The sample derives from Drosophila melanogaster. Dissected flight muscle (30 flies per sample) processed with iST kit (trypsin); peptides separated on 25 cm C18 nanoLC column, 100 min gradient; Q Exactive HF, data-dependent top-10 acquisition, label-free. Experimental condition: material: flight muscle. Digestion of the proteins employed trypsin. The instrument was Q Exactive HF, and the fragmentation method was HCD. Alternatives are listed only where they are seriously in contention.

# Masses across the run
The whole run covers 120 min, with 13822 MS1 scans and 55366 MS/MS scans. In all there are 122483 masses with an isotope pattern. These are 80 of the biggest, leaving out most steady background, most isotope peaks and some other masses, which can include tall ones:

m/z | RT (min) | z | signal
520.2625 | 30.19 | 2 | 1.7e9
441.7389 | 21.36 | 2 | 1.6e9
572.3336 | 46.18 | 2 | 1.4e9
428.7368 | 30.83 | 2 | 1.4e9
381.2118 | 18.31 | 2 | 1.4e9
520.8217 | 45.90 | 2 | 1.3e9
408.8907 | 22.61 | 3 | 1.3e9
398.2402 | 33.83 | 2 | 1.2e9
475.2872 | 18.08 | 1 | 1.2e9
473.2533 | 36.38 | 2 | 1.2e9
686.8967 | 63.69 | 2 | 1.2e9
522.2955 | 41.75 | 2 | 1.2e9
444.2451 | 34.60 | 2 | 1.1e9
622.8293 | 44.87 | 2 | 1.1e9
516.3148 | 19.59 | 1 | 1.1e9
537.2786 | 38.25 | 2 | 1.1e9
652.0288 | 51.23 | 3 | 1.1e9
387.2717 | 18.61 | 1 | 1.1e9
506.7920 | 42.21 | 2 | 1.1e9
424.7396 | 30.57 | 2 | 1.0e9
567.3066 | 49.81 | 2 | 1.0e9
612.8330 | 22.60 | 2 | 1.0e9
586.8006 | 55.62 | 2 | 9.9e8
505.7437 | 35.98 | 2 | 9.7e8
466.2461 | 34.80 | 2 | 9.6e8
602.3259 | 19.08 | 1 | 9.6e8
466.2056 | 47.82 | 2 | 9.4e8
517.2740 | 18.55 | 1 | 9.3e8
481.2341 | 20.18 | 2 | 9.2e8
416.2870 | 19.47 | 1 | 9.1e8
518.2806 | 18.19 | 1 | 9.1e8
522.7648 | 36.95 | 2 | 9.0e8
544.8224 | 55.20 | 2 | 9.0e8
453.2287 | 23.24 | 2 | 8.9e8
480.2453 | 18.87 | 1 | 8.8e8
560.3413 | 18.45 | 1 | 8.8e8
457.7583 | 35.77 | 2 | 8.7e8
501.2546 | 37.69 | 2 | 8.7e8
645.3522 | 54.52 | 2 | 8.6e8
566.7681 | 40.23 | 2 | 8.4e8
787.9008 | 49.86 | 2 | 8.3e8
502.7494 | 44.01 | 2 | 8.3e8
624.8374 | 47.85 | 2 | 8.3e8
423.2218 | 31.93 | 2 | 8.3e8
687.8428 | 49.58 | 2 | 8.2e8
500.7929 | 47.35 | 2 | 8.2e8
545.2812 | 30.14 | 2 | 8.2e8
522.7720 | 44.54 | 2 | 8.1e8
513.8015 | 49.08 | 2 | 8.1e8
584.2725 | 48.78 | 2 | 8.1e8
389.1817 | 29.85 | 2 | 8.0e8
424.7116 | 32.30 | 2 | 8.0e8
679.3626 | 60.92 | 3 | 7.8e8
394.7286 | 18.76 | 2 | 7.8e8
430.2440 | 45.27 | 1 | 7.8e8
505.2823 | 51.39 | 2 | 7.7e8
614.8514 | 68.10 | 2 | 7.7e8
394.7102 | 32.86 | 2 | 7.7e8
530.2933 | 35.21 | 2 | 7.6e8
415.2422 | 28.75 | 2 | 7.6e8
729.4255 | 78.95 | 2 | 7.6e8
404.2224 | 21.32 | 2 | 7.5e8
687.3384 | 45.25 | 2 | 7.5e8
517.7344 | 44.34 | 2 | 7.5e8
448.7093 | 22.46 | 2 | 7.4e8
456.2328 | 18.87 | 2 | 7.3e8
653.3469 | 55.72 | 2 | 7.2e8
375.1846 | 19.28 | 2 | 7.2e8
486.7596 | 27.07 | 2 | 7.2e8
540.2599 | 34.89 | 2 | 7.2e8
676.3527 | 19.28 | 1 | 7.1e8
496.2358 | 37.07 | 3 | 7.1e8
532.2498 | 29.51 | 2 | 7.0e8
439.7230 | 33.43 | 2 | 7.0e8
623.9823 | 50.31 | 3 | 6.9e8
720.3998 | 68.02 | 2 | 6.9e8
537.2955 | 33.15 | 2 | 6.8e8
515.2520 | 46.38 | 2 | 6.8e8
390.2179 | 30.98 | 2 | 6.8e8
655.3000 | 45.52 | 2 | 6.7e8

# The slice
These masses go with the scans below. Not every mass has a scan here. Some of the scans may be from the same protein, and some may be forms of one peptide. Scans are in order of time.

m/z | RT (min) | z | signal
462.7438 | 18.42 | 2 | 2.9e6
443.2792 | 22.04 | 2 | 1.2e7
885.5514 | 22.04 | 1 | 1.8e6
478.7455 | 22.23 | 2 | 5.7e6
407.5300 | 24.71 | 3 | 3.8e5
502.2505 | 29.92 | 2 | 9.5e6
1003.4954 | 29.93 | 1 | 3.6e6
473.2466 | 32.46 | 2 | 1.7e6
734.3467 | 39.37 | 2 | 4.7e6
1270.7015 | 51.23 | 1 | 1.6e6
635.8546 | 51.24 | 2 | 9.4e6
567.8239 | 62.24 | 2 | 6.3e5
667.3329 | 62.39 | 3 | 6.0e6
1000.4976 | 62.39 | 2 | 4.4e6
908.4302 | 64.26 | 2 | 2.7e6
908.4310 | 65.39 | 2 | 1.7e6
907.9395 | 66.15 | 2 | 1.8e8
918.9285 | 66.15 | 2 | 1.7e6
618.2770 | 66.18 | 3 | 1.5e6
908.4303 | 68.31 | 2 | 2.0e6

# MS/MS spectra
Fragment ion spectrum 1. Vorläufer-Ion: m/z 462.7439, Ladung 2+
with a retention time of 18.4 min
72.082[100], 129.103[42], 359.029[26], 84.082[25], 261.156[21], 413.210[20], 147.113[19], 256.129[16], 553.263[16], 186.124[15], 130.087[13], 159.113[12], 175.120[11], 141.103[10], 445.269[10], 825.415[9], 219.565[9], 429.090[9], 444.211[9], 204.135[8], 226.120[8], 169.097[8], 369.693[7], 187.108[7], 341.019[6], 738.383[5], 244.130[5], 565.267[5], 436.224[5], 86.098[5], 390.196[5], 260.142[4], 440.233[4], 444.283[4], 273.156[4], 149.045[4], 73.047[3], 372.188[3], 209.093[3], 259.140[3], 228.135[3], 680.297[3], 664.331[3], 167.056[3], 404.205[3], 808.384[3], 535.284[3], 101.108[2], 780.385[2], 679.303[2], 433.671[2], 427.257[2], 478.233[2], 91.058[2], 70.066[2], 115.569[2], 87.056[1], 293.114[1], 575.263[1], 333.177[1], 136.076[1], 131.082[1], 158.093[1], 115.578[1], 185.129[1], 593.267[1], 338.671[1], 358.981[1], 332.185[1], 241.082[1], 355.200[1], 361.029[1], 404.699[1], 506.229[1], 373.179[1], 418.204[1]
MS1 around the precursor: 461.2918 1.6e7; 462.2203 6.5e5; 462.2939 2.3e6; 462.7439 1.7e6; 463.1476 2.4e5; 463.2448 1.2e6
Peptide: VSK[+57.0215]YENK
Reliability: highly likely, 90%
Matched peaks: 72.082 -> imm V, 129.103 -> y1-H2O+, 84.082 -> imm K-NH3, 261.156 -> y2+, 413.210 -> y6++, 147.113 -> y1+, 553.263 -> y4+, 130.087 -> y1-NH3+, 159.113 -> a2+, 825.415 -> y6+, 169.097 -> b2-H2O+, 369.693 -> y5++, 187.108 -> b2+, 738.383 -> y5+, 244.130 -> y2-NH3+, 565.267 -> int. SK[+57.0215]YE, 436.224 -> int. SK[+57.0215]Y, 390.196 -> y3+, 273.156 -> int. SK[+57.0215], 372.188 -> y3-H2O+, 259.140 -> b4-H2O++, 664.331 -> b5+, 404.205 -> y6-H2O++, 808.384 -> y6-NH3+, 535.284 -> b4+, 101.108 -> imm K, 478.233 -> int. K[+57.0215]YE, 87.056 -> imm N, 293.114 -> int. YE, 136.076 -> imm Y, 355.200 -> b3-NH3+, 404.699 -> y6-NH3++

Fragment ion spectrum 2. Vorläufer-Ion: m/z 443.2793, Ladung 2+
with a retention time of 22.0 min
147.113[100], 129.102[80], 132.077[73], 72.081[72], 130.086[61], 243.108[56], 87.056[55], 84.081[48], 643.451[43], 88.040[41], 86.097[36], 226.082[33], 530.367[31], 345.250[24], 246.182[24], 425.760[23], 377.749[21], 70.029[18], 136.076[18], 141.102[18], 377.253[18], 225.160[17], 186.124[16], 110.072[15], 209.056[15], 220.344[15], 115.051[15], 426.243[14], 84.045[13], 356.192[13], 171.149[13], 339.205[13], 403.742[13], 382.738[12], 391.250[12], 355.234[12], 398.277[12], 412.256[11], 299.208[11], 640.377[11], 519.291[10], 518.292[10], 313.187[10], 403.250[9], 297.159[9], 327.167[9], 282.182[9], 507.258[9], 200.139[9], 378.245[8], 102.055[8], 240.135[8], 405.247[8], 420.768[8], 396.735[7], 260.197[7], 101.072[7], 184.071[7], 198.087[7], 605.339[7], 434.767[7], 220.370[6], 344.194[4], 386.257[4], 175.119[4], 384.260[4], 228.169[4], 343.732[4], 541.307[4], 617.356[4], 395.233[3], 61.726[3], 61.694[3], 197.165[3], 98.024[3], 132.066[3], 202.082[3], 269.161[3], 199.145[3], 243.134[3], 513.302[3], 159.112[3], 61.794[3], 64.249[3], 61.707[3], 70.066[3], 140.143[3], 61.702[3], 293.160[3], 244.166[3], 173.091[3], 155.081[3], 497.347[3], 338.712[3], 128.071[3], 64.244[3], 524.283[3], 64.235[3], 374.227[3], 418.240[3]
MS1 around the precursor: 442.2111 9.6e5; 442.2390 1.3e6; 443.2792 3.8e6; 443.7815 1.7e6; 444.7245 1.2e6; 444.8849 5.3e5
Peptide: NQLK[+57.0215]VVK
Reliability: highly likely, 90%
Matched peaks: 147.113 -> y1+, 129.102 -> y1-H2O+, 72.081 -> imm V, 130.086 -> y1-NH3+, 243.108 -> b2+, 87.056 -> a1+, 84.081 -> imm K-NH3, 643.451 -> y5+, 86.097 -> imm L/I, 226.082 -> b2-NH3+, 530.367 -> y4+, 345.250 -> y3+, 246.182 -> y2+, 377.749 -> y6-NH3++, 84.045 -> imm Q-NH3, 356.192 -> b3+, 171.149 -> int. VV-CO, 398.277 -> int. LK[+57.0215]V, 299.208 -> int. LK[+57.0215], 640.377 -> b5+, 101.072 -> imm Q, 434.767 -> p-NH3++, 386.257 -> y6++, 384.260 -> int. K[+57.0215]VV, 228.169 -> y2-H2O+, 541.307 -> b4+, 199.145 -> int. VV, 497.347 -> int. LK[+57.0215]VV, 524.283 -> b4-NH3+

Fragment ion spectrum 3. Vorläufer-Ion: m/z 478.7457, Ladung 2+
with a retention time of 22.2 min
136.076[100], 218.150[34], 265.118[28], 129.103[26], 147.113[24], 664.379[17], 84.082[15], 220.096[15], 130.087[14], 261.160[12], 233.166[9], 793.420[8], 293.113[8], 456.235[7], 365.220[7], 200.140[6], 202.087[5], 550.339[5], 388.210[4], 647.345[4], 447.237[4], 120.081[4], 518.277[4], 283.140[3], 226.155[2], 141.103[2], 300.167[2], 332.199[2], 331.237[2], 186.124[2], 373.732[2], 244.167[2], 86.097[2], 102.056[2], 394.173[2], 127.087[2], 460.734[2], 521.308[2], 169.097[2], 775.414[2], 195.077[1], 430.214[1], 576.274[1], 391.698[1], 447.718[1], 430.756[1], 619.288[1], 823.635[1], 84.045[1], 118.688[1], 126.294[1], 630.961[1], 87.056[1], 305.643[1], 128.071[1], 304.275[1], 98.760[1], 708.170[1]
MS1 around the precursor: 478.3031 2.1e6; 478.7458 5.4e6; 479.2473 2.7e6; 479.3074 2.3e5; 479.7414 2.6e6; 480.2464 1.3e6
Peptide: YENK[+57.0215]FAK
Reliability: highly likely, 90%
Matched peaks: 136.076 -> imm Y, 218.150 -> y2+, 265.118 -> a2+, 129.103 -> y1-H2O+, 147.113 -> y1+, 664.379 -> y5+, 84.082 -> imm K-NH3, 130.087 -> y1-NH3+, 793.420 -> y6+, 293.113 -> b2+, 365.220 -> y3+, 200.140 -> y2-H2O+, 550.339 -> y4+, 388.210 -> y6-H2O++, 447.237 -> int. NK[+57.0215]F, 120.081 -> imm F, 518.277 -> int. NK[+57.0215]FA, 300.167 -> int. NK[+57.0215], 102.056 -> imm E, 775.414 -> y6-H2O+, 84.045 -> imm E-H2O, 87.056 -> imm N

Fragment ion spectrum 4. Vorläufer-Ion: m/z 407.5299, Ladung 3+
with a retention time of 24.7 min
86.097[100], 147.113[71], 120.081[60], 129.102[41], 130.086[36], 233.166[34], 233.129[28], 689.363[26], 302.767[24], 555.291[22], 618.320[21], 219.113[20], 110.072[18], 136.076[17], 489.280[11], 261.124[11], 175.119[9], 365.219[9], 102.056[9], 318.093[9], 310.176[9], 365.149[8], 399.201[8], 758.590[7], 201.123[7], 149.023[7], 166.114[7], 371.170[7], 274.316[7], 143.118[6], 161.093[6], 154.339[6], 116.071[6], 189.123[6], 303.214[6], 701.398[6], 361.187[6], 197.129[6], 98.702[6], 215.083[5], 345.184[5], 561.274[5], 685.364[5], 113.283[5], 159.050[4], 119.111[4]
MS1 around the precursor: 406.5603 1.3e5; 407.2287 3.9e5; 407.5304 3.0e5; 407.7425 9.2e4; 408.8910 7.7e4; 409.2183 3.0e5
Peptide: TSDDLAEADRK
Reliability: almost certain, 99%
Matched peaks: 86.097 -> imm L/I, 147.113 -> y1+, 129.102 -> y1-H2O+, 130.086 -> y1-NH3+, 689.363 -> y6+, 618.320 -> y5+, 489.280 -> y4+, 102.056 -> imm E, 318.093 -> int. SDD, 161.093 -> a2+, 303.214 -> y2+, 345.184 -> y6++

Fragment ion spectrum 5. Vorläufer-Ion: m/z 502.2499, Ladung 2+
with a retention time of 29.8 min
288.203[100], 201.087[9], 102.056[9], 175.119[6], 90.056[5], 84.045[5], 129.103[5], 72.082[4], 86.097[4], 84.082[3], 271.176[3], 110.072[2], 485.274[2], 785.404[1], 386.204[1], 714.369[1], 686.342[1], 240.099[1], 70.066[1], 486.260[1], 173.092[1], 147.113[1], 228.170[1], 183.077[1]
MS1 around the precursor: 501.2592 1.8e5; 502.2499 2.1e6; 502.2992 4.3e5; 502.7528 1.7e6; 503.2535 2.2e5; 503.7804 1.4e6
Peptide: VKEEVEAEA
Reliability: highly likely, 90%
Matched peaks: 201.087 -> y2-H2O+, 102.056 -> imm E, 90.056 -> y1+, 84.045 -> imm E-H2O, 72.082 -> imm V, 84.082 -> imm K-NH3, 785.404 -> b7+, 714.369 -> b6+, 486.260 -> b4+, 228.170 -> b2+

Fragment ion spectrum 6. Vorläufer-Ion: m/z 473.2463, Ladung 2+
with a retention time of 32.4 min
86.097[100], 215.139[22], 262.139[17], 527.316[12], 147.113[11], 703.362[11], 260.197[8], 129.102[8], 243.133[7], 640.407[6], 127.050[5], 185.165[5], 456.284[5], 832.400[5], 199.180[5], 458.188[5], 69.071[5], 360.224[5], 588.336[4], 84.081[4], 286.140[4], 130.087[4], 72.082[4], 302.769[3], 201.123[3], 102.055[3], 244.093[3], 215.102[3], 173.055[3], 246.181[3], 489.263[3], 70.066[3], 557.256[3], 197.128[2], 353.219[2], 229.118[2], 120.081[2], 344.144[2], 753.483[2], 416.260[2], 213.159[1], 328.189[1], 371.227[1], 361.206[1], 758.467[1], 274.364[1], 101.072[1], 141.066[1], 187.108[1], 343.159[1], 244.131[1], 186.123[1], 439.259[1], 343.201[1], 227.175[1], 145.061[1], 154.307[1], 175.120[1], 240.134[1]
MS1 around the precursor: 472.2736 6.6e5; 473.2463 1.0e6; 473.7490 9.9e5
Peptide: IEDVENVK
Reliability: almost certain, 99%
Matched peaks: 86.097 -> imm L/I, 215.139 -> a2+, 147.113 -> y1+, 703.362 -> y6+, 129.102 -> y1-H2O+, 243.133 -> b2+, 832.400 -> y7+, 458.188 -> int. DVEN, 360.224 -> y3+, 588.336 -> y5+, 84.081 -> imm K-NH3, 130.087 -> y1-NH3+, 72.082 -> imm V, 201.123 -> int. VE-CO, 102.055 -> imm E, 244.093 -> int. EN, 215.102 -> int. DV, 246.181 -> y2+, 489.263 -> y4+, 229.118 -> int. VE, 344.144 -> int. EDV, 187.108 -> int. DV-CO, 343.159 -> int. VEN, 343.201 -> y3-NH3+

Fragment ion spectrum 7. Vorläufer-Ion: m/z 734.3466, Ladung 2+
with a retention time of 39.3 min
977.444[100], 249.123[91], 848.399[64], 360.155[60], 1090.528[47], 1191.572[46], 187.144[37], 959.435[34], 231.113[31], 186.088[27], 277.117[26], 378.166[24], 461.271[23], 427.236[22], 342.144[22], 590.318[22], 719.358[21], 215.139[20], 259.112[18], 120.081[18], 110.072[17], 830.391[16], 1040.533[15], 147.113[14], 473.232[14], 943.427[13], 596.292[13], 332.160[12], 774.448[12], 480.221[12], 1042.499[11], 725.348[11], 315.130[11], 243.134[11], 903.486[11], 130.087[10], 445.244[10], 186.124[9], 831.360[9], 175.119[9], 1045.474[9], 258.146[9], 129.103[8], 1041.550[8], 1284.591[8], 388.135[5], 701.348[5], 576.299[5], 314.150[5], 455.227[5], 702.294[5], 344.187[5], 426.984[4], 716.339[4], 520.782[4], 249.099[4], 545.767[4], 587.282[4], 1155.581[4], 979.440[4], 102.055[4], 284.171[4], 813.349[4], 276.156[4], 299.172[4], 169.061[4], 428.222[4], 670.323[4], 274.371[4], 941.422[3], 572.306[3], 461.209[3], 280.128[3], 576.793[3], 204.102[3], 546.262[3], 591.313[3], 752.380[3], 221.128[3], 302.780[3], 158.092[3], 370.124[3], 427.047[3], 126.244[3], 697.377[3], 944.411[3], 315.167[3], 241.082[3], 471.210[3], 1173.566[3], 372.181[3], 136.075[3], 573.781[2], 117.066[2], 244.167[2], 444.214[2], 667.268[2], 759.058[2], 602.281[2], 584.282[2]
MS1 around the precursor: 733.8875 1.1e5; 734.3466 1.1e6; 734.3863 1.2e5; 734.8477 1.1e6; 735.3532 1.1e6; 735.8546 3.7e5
Peptide: EFTLEEEEK[+57.0215]EK
Reliability: more likely than not, 75%
Matched peaks: 977.444 -> y7+, 249.123 -> a2+, 848.399 -> y6+, 360.155 -> b3-H2O+, 1090.528 -> y8+, 1191.572 -> y9+, 187.144 -> int. TL-CO, 959.435 -> y7-H2O+, 277.117 -> b2+, 378.166 -> b3+, 461.271 -> y3+, 590.318 -> y4+, 719.358 -> y5+, 215.139 -> int. TL, 259.112 -> b2-H2O+, 120.081 -> imm F, 830.391 -> y6-H2O+, 147.113 -> y1+, 596.292 -> y9++, 480.221 -> y7-H2O++, 725.348 -> p-H2O++, 243.134 -> int. LE, 130.087 -> y1-NH3+, 258.146 -> y2-H2O+, 129.103 -> y1-H2O+, 388.135 -> int. EEE, 701.348 -> y5-H2O+, 545.767 -> y8++, 587.282 -> y9-H2O++, 102.055 -> a1+, 276.156 -> y2+, 572.306 -> y4-H2O+, 370.124 -> int. EEE-H2O, 315.167 -> int. EK[+57.0215], 1173.566 -> y9-H2O+, 602.281 -> b5-H2O+

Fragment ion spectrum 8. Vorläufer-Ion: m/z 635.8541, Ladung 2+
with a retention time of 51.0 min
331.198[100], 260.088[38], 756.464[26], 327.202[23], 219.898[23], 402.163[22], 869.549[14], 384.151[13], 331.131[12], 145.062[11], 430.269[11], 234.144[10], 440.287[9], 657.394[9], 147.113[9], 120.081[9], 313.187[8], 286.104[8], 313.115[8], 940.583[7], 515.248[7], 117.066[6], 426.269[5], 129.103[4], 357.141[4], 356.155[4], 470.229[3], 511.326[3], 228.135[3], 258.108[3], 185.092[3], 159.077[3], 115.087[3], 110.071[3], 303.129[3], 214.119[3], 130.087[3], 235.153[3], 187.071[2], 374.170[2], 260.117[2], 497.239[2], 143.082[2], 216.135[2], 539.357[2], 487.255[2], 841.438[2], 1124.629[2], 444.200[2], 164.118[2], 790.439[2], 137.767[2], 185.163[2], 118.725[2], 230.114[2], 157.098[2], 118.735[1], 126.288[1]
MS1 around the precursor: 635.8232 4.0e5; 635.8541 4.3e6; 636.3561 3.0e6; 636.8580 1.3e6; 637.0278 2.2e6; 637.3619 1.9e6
Peptide: SGDAAIVNLVPSK
Reliability: highly likely, 90%
Matched peaks: 331.198 -> y3+, 260.088 -> b3+, 756.464 -> y7+, 327.202 -> int. IVN, 402.163 -> b5+, 869.549 -> y8+, 384.151 -> b5-H2O+, 145.062 -> b2+, 430.269 -> y4+, 234.144 -> y2+, 440.287 -> int. IVNL, 657.394 -> y6+, 147.113 -> y1+, 313.187 -> y3-H2O+, 313.115 -> b4-H2O+, 940.583 -> y9+, 515.248 -> b6+, 117.066 -> a2+, 426.269 -> y8-H2O++, 129.103 -> y1-H2O+, 228.135 -> int. NL, 258.108 -> int. DAA, 185.092 -> int. PS, 159.077 -> int. DA-CO, 115.087 -> int. AA-CO, 214.119 -> int. VN, 130.087 -> y1-NH3+, 187.071 -> int. DA, 374.170 -> a5+, 497.239 -> b6-H2O+, 143.082 -> int. AA, 216.135 -> y2-H2O+, 487.255 -> a6+, 841.438 -> b9+, 157.098 -> int. PS-CO

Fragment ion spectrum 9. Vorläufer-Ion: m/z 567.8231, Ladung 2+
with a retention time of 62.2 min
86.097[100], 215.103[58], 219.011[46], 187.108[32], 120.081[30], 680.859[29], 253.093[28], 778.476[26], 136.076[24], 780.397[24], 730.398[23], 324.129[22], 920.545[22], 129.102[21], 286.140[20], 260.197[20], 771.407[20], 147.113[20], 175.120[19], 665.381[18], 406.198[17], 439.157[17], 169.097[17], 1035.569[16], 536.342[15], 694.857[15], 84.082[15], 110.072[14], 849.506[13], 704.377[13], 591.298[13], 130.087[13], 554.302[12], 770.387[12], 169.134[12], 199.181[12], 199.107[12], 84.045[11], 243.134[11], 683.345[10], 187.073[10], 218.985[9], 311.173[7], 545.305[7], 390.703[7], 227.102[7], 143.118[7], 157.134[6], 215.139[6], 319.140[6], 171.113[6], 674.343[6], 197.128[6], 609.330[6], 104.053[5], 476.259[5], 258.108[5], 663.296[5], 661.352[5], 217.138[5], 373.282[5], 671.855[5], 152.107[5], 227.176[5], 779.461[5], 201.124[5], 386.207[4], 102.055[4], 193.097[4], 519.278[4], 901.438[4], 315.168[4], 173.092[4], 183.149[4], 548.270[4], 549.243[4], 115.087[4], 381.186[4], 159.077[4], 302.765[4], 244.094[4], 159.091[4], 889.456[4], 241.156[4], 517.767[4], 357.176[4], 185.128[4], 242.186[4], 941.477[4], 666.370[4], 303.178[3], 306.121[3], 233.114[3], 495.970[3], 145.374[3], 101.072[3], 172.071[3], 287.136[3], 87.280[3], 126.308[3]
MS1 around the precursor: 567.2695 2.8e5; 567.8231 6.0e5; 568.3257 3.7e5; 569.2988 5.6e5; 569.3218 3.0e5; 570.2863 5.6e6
Peptide: VDAALEYLLK
Reliability: almost certain, 99%
Matched peaks: 86.097 -> imm L/I, 215.103 -> b2+, 187.108 -> a2+, 778.476 -> y6+, 136.076 -> imm Y, 920.545 -> y8+, 129.102 -> y1-H2O+, 286.140 -> b3+, 260.197 -> y2+, 147.113 -> y1+, 665.381 -> y5+, 406.198 -> int. LEY, 1035.569 -> y9+, 536.342 -> y4+, 84.082 -> imm K-NH3, 849.506 -> y7+, 130.087 -> y1-NH3+, 84.045 -> imm E-H2O, 258.108 -> int. DAA, 373.282 -> y3+, 102.055 -> imm E, 519.278 -> int. LEYL, 357.176 -> b4+, 242.186 -> y2-H2O+

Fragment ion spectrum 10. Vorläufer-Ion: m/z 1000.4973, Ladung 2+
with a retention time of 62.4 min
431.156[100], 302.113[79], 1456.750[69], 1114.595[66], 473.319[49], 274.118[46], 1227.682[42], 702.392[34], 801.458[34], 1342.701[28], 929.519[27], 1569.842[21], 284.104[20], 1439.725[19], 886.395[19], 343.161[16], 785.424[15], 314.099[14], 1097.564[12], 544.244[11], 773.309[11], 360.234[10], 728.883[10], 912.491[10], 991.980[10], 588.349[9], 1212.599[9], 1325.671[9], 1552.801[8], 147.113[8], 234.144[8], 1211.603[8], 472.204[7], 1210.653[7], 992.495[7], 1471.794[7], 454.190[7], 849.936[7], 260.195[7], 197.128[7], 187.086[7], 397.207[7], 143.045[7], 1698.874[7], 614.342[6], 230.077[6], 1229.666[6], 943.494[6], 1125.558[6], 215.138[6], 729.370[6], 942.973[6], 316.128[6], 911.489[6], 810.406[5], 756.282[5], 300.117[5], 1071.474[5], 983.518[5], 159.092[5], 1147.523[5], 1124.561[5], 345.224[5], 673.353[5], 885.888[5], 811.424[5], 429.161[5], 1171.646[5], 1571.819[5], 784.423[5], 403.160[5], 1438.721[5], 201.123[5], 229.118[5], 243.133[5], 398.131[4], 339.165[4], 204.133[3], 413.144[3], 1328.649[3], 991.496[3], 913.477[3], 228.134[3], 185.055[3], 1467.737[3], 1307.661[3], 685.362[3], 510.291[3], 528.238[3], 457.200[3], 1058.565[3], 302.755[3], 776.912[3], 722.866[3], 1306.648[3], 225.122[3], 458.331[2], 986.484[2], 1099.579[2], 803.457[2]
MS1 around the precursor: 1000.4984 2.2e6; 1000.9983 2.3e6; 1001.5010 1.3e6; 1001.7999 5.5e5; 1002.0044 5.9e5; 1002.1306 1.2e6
Peptide: DWEINDLNAQVNDLRGK
Reliability: almost certain, 99%
Matched peaks: 431.156 -> b3+, 302.113 -> b2+, 1456.750 -> y13+, 1114.595 -> y10+, 473.319 -> y4+, 274.118 -> a2+, 1227.682 -> y11+, 702.392 -> y6+, 801.458 -> y7+, 1342.701 -> y12+, 929.519 -> y8+, 1569.842 -> y14+, 284.104 -> b2-H2O+, 1439.725 -> y13-NH3+, 886.395 -> b7+, 343.161 -> int. IND, 785.424 -> y14++, 1097.564 -> y10-NH3+, 544.244 -> b4+, 773.309 -> b6+, 360.234 -> y3+, 728.883 -> y13++, 912.491 -> y8-NH3+, 991.980 -> p-NH3++, 588.349 -> y5+, 1325.671 -> y12-NH3+, 1552.801 -> y14-NH3+, 147.113 -> y1+, 472.204 -> int. EIND, 1210.653 -> y11-NH3+, 849.936 -> y15++, 1698.874 -> y15+, 614.342 -> y11++, 230.077 -> int. ND, 215.138 -> int. EI-CO, 942.973 -> y16++, 316.128 -> int. WE, 756.282 -> b6-NH3+, 1071.474 -> b9+, 983.518 -> y9-NH3+, 159.092 -> imm W, 784.423 -> y7-NH3+, 403.160 -> a3+, 1438.721 -> y13-H2O+, 201.123 -> int. DL-CO, 229.118 -> int. DL, 243.133 -> int. EI, 204.133 -> y2+, 413.144 -> b3-H2O+, 991.496 -> p-H2O++, 228.134 -> int. IN, 685.362 -> y6-NH3+, 776.912 -> y14-NH3++, 225.122 -> int. EI-H2O

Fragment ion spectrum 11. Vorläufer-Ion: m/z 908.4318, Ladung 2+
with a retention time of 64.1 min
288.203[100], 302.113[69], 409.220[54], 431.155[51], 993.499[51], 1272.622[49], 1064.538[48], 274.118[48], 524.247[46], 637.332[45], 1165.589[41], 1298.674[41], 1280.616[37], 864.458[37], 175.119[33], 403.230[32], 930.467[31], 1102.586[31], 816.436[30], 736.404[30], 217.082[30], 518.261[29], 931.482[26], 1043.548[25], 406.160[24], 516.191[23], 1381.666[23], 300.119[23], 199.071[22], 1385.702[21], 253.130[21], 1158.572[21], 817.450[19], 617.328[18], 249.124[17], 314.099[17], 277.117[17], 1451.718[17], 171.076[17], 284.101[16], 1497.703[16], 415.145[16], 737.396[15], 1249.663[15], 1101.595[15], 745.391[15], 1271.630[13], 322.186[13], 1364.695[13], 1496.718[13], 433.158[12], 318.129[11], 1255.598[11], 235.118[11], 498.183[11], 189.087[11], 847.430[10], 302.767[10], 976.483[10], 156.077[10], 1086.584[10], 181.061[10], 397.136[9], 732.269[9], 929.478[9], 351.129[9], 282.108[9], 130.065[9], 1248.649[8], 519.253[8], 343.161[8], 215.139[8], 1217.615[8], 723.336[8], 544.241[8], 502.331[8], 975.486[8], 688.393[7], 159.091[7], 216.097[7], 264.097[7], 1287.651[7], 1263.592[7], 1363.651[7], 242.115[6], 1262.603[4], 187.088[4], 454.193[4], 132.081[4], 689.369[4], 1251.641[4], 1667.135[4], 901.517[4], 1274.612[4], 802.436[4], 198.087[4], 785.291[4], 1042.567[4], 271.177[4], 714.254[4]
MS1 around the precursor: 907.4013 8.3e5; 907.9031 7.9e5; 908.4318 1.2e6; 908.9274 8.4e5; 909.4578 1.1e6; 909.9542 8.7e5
Against scan 10, the neutral mass is about 184.13 Da lighter. Recurring here: scan 10's b2+, b3+ and b4+. Shifted by that mass: scan 10's y6+ to 518.261 (y4+ here), y7+ to 617.328 (y5+ here), y8+ to 745.391 (y6+ here), y10+ to 930.467 (y8+ here), y11+ to 1043.548 (y9+ here).
Peptide: DWEINDLNAQVN[+0.9840]DLR
Reliability: almost certain, 99%
Matched peaks: 288.203 -> y2+, 302.113 -> b2+, 431.155 -> b3+, 1272.622 -> y11+, 274.118 -> a2+, 175.119 -> y1+, 403.230 -> y3+, 930.467 -> y8+, 518.261 -> y4+, 1043.548 -> y9+, 1385.702 -> y12+, 1158.572 -> y10+, 617.328 -> y5+, 284.101 -> b2-H2O+, 1497.703 -> y13-NH3+, 745.391 -> y6+, 1496.718 -> y13-H2O+, 1255.598 -> y11-NH3+, 343.161 -> int. IND, 544.241 -> b4+, 159.091 -> imm W, 271.177 -> y2-NH3+

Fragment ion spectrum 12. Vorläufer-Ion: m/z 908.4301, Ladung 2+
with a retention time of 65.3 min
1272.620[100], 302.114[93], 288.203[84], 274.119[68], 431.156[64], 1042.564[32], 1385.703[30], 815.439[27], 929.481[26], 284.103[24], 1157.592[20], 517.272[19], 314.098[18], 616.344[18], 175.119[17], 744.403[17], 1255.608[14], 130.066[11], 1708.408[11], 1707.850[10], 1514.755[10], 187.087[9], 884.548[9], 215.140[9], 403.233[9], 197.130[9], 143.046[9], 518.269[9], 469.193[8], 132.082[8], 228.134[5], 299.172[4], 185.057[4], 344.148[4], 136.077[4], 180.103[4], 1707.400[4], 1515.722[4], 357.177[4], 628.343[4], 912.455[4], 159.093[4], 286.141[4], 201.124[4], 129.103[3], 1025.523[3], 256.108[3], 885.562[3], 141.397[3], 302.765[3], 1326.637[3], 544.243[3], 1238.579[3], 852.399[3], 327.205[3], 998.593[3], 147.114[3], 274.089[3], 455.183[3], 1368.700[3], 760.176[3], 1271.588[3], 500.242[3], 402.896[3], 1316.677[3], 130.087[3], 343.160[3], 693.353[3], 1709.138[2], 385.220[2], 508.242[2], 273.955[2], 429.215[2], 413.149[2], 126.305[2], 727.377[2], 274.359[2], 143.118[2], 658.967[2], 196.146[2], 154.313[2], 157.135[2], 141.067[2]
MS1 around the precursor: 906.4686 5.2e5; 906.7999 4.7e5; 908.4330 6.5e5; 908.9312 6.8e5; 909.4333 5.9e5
The same precursor as scan 11. A modification may sit on another residue here, which would move the fragments between the two sites. The peaks in common include that scan's b2+, b3+, b4+, y1+, y2+, y3+, y11+ and y12+.
Peptide: DWEIN[+0.9840]DLNAQVNDLR
Reliability: almost certain, 99%
Matched peaks: 1272.620 -> y11+, 302.114 -> b2+, 288.203 -> y2+, 274.119 -> a2+, 431.156 -> b3+, 1042.564 -> y9+, 1385.703 -> y12+, 815.439 -> y7+, 929.481 -> y8+, 284.103 -> b2-H2O+, 1157.592 -> y10+, 517.272 -> y4+, 616.344 -> y5+, 175.119 -> y1+, 744.403 -> y6+, 1514.755 -> y13+, 403.233 -> y3+, 228.134 -> int. LN, 299.172 -> int. LNA, 344.148 -> int. IN[+0.9840]D, 912.455 -> y8-NH3+, 159.093 -> imm W, 544.243 -> b4+, 500.242 -> y4-NH3+, 343.160 -> int. DLN, 693.353 -> y12++, 385.220 -> y3-H2O+, 429.215 -> int. WEI, 413.149 -> b3-H2O+, 727.377 -> y6-NH3+

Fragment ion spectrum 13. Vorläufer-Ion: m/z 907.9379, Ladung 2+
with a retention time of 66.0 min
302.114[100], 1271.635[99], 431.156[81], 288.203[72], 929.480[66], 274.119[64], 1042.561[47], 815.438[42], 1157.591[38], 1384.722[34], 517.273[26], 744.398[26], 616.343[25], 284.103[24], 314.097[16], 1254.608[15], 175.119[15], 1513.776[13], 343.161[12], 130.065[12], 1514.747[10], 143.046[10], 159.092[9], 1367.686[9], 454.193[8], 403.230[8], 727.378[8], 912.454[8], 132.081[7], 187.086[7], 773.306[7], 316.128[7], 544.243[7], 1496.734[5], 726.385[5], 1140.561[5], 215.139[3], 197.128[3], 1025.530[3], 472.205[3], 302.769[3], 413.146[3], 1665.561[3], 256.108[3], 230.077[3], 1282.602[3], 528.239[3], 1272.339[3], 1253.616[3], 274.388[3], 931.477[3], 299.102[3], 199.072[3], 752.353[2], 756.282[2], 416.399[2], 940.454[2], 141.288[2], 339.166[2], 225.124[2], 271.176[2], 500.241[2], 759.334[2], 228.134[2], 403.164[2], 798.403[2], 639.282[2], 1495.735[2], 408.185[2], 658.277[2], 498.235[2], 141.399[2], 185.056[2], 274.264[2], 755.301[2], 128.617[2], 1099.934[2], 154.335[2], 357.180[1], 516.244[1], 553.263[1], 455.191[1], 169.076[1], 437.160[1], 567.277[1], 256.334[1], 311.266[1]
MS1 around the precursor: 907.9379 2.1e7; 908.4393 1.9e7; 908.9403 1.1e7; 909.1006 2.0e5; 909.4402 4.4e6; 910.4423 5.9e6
Against scan 12, this peptide measures about 0.98 Da lighter. The peaks in common include that scan's y3+, y4+, y5+, y6+, y7+, y8+, y9+ and y10+. Moved by the same mass: that scan's y11+ to 1271.635, y12+ to 1384.722.
Peptide: DWEINDLNAQVNDLR
Reliability: almost certain, 99%
Matched peaks: 302.114 -> b2+, 1271.635 -> y11+, 431.156 -> b3+, 288.203 -> y2+, 929.480 -> y8+, 274.119 -> a2+, 1042.561 -> y9+, 815.438 -> y7+, 1157.591 -> y10+, 1384.722 -> y12+, 517.273 -> y4+, 744.398 -> y6+, 616.343 -> y5+, 284.103 -> b2-H2O+, 1254.608 -> y11-NH3+, 175.119 -> y1+, 343.161 -> int. IND, 159.092 -> imm W, 1367.686 -> y12-NH3+, 403.230 -> y3+, 727.378 -> y6-NH3+, 912.454 -> y8-NH3+, 773.306 -> b6+, 316.128 -> int. WE, 544.243 -> b4+, 1496.734 -> y13-NH3+, 726.385 -> y6-H2O+, 1140.561 -> y10-NH3+, 1025.530 -> y9-NH3+, 472.205 -> int. EIND, 413.146 -> b3-H2O+, 230.077 -> int. ND, 1253.616 -> y11-H2O+, 756.282 -> b6-NH3+, 339.166 -> int. EIN-H2O, 271.176 -> y2-NH3+, 500.241 -> y4-NH3+, 228.134 -> int. IN, 403.164 -> a3+, 798.403 -> y7-NH3+, 658.277 -> b5+, 755.301 -> b6-H2O+, 357.180 -> int. EIN, 516.244 -> a4+

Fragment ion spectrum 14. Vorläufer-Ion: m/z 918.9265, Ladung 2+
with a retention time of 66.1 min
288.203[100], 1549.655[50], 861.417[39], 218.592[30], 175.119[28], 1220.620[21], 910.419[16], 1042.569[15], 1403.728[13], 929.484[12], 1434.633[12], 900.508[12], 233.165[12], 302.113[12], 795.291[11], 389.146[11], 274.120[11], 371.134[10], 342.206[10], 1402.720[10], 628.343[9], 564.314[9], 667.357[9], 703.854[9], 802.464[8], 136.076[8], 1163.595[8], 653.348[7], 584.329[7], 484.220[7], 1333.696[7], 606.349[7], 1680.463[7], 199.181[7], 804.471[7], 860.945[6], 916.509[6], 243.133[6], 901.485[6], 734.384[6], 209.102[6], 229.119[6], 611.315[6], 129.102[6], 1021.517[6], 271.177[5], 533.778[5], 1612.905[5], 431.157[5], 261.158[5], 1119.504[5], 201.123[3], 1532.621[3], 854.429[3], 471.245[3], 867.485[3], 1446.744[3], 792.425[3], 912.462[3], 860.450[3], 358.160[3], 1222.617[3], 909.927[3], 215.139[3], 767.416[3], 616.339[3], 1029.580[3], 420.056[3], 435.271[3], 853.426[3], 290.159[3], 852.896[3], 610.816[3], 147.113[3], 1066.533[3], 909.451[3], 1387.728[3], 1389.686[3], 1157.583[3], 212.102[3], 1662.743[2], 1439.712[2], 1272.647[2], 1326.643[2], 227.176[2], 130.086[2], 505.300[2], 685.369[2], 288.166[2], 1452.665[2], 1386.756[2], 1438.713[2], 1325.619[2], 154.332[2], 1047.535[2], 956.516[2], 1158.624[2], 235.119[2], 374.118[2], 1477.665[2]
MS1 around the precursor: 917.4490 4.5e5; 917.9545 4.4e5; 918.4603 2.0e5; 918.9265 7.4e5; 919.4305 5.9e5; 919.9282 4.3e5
Compared with scan 13, this peptide measures about 21.98 Da heavier. Shared peaks include that scan's b2+, b3+, y1+, y2+, y5+, y8+ and y9+. Moved by the same mass: that scan's b6+ to 795.291.
Peptide: DWEINDLNAQVNDLR plus a sodium ion in place of a proton (+21.982 Da), site not determined
Reliability: highly likely, 90%
Matched peaks: 288.203 -> y2+, 1549.655 -> b13+, 861.417 -> y14++, 175.119 -> y1+, 910.419 -> p-NH3++, 1042.569 -> y9+, 929.484 -> y8+, 1434.633 -> b12+, 302.113 -> b2+, 795.291 -> b6+, 274.120 -> a2+, 703.854 -> y12++, 243.133 -> int. EI, 229.119 -> int. DL, 271.177 -> y2-NH3+, 431.157 -> b3+, 201.123 -> int. DL-CO, 1532.621 -> b13-NH3+, 912.462 -> y8-NH3+, 909.927 -> p-H2O++, 215.139 -> int. EI-CO, 616.339 -> y5+, 852.896 -> y14-NH3++, 1389.686 -> y12-NH3+, 1662.743 -> b14+

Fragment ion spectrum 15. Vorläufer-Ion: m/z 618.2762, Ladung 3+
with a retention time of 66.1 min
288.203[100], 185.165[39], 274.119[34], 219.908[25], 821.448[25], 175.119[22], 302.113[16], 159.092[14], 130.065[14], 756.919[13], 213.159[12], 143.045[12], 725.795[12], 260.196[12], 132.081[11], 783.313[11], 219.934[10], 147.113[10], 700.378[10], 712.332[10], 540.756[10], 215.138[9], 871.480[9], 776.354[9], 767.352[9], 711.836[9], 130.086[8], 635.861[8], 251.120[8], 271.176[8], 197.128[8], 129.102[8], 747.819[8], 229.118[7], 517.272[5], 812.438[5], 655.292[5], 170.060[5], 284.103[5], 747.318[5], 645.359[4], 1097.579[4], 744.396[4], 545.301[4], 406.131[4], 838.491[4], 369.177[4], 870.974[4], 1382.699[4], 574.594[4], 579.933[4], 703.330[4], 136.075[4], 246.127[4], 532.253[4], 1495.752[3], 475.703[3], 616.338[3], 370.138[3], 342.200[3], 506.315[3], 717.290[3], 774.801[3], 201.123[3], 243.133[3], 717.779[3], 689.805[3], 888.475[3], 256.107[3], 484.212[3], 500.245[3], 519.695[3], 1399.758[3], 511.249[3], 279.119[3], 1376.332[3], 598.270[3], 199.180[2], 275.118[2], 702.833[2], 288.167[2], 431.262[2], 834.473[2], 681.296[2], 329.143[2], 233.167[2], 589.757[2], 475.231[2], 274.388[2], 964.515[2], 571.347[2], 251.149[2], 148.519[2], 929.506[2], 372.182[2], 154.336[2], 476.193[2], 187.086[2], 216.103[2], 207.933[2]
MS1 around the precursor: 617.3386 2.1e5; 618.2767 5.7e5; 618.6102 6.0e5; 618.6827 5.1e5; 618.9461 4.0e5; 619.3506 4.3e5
Peptide: none found

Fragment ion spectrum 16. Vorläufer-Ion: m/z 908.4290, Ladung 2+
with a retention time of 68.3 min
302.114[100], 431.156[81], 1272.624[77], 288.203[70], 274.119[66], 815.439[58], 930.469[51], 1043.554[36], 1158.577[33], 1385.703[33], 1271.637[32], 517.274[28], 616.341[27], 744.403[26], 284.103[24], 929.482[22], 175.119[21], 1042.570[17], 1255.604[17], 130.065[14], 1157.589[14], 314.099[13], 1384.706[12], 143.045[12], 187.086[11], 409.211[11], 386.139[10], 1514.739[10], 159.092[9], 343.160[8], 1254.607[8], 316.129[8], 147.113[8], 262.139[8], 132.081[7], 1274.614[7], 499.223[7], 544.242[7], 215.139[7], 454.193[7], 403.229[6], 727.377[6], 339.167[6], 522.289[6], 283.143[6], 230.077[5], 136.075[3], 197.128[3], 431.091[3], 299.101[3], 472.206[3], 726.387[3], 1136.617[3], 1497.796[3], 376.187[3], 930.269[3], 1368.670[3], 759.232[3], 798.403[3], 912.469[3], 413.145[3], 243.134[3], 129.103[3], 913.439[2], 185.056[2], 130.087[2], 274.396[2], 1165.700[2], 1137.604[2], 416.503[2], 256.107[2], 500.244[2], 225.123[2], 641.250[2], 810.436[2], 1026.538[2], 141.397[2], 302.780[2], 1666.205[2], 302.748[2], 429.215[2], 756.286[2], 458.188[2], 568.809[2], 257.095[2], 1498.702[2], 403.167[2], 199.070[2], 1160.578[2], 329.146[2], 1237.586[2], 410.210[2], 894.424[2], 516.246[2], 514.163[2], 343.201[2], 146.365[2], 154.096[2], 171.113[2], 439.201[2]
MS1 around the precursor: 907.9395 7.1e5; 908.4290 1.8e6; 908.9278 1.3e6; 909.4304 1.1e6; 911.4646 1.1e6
The same precursor as scan 12, but 3 min later. A modification may sit on another residue here, which would move the fragments between the two sites. Shared peaks include scan 12's y3+, y4+, y5+, y6+, y7+, y11+, y12+ and y13+.
Peptide: DWEINDLN[+0.9840]AQVNDLR
Reliability: almost certain, 98%
Matched peaks: 302.114 -> b2+, 431.156 -> b3+, 1272.624 -> y11+, 288.203 -> y2+, 274.119 -> a2+, 815.439 -> y7+, 930.469 -> y8+, 1043.554 -> y9+, 1158.577 -> y10+, 1385.703 -> y12+, 517.274 -> y4+, 616.341 -> y5+, 744.403 -> y6+, 284.103 -> b2-H2O+, 175.119 -> y1+, 1255.604 -> y11-NH3+, 1514.739 -> y13+, 159.092 -> imm W, 343.160 -> int. IND, 1254.607 -> y11-H2O+, 316.129 -> int. WE, 544.242 -> b4+, 215.139 -> int. EI-CO, 403.229 -> y3+, 727.377 -> y6-NH3+, 230.077 -> int. ND, 472.206 -> int. EIND, 726.387 -> y6-H2O+, 1368.670 -> y12-NH3+, 798.403 -> y7-NH3+, 413.145 -> b3-H2O+, 243.134 -> int. EI, 913.439 -> y8-NH3+, 500.244 -> y4-NH3+, 225.123 -> int. EI-H2O, 641.250 -> b5-NH3+, 429.215 -> int. WEI, 756.286 -> b6-NH3+, 458.188 -> int. NDLN[+0.9840], 403.167 -> a3+, 329.146 -> int. VND, 516.246 -> a4+

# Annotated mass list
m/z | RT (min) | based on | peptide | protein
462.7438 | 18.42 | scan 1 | VSK[+57.0215]YENK | wupA
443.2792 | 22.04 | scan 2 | NQLK[+57.0215]VVK | wupA
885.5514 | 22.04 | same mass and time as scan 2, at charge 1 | NQLK[+57.0215]VVK | wupA
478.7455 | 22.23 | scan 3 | YENK[+57.0215]FAK | wupA
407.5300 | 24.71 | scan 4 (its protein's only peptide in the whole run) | TSDDLAEADRK | NUCB1 (rests on one peptide)
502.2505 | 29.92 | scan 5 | VKEEVEAEA | wupA
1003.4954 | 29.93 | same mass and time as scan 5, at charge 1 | VKEEVEAEA | wupA
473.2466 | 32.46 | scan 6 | IEDVENVK | Dp1
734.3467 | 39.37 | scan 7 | EFTLEEEEK[+57.0215]EK (uncertain) | wupA, if the peptide is right
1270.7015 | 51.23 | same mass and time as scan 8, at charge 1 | SGDAAIVNLVPSK | -
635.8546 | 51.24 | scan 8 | SGDAAIVNLVPSK | -
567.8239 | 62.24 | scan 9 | VDAALEYLLK | GlnRS
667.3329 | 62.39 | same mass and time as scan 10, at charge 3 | DWEINDLNAQVNDLRGK | wupA
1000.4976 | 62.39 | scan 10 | DWEINDLNAQVNDLRGK | wupA
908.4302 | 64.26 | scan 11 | DWEINDLNAQVN[+0.9840]DLR | wupA
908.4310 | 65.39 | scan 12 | DWEIN[+0.9840]DLNAQVNDLR | wupA
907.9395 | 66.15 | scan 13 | DWEINDLNAQVNDLR | wupA
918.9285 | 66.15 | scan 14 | DWEINDLNAQVNDLR + a sodium ion in place of a proton (+21.982 Da) (site open) | wupA
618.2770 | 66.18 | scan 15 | unknown | -
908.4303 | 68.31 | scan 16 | DWEINDLN[+0.9840]AQVNDLR | wupA

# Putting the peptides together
- Scans 1, 2, 3, 5, 10, 11, 12, 13, 14 and 16: 6 peptides of Troponin I (wupA, P36188). These scans cover residues 182-198, 207-216, 228-234 and 261-269 of its 269 residues. Scan 7 may belong here too.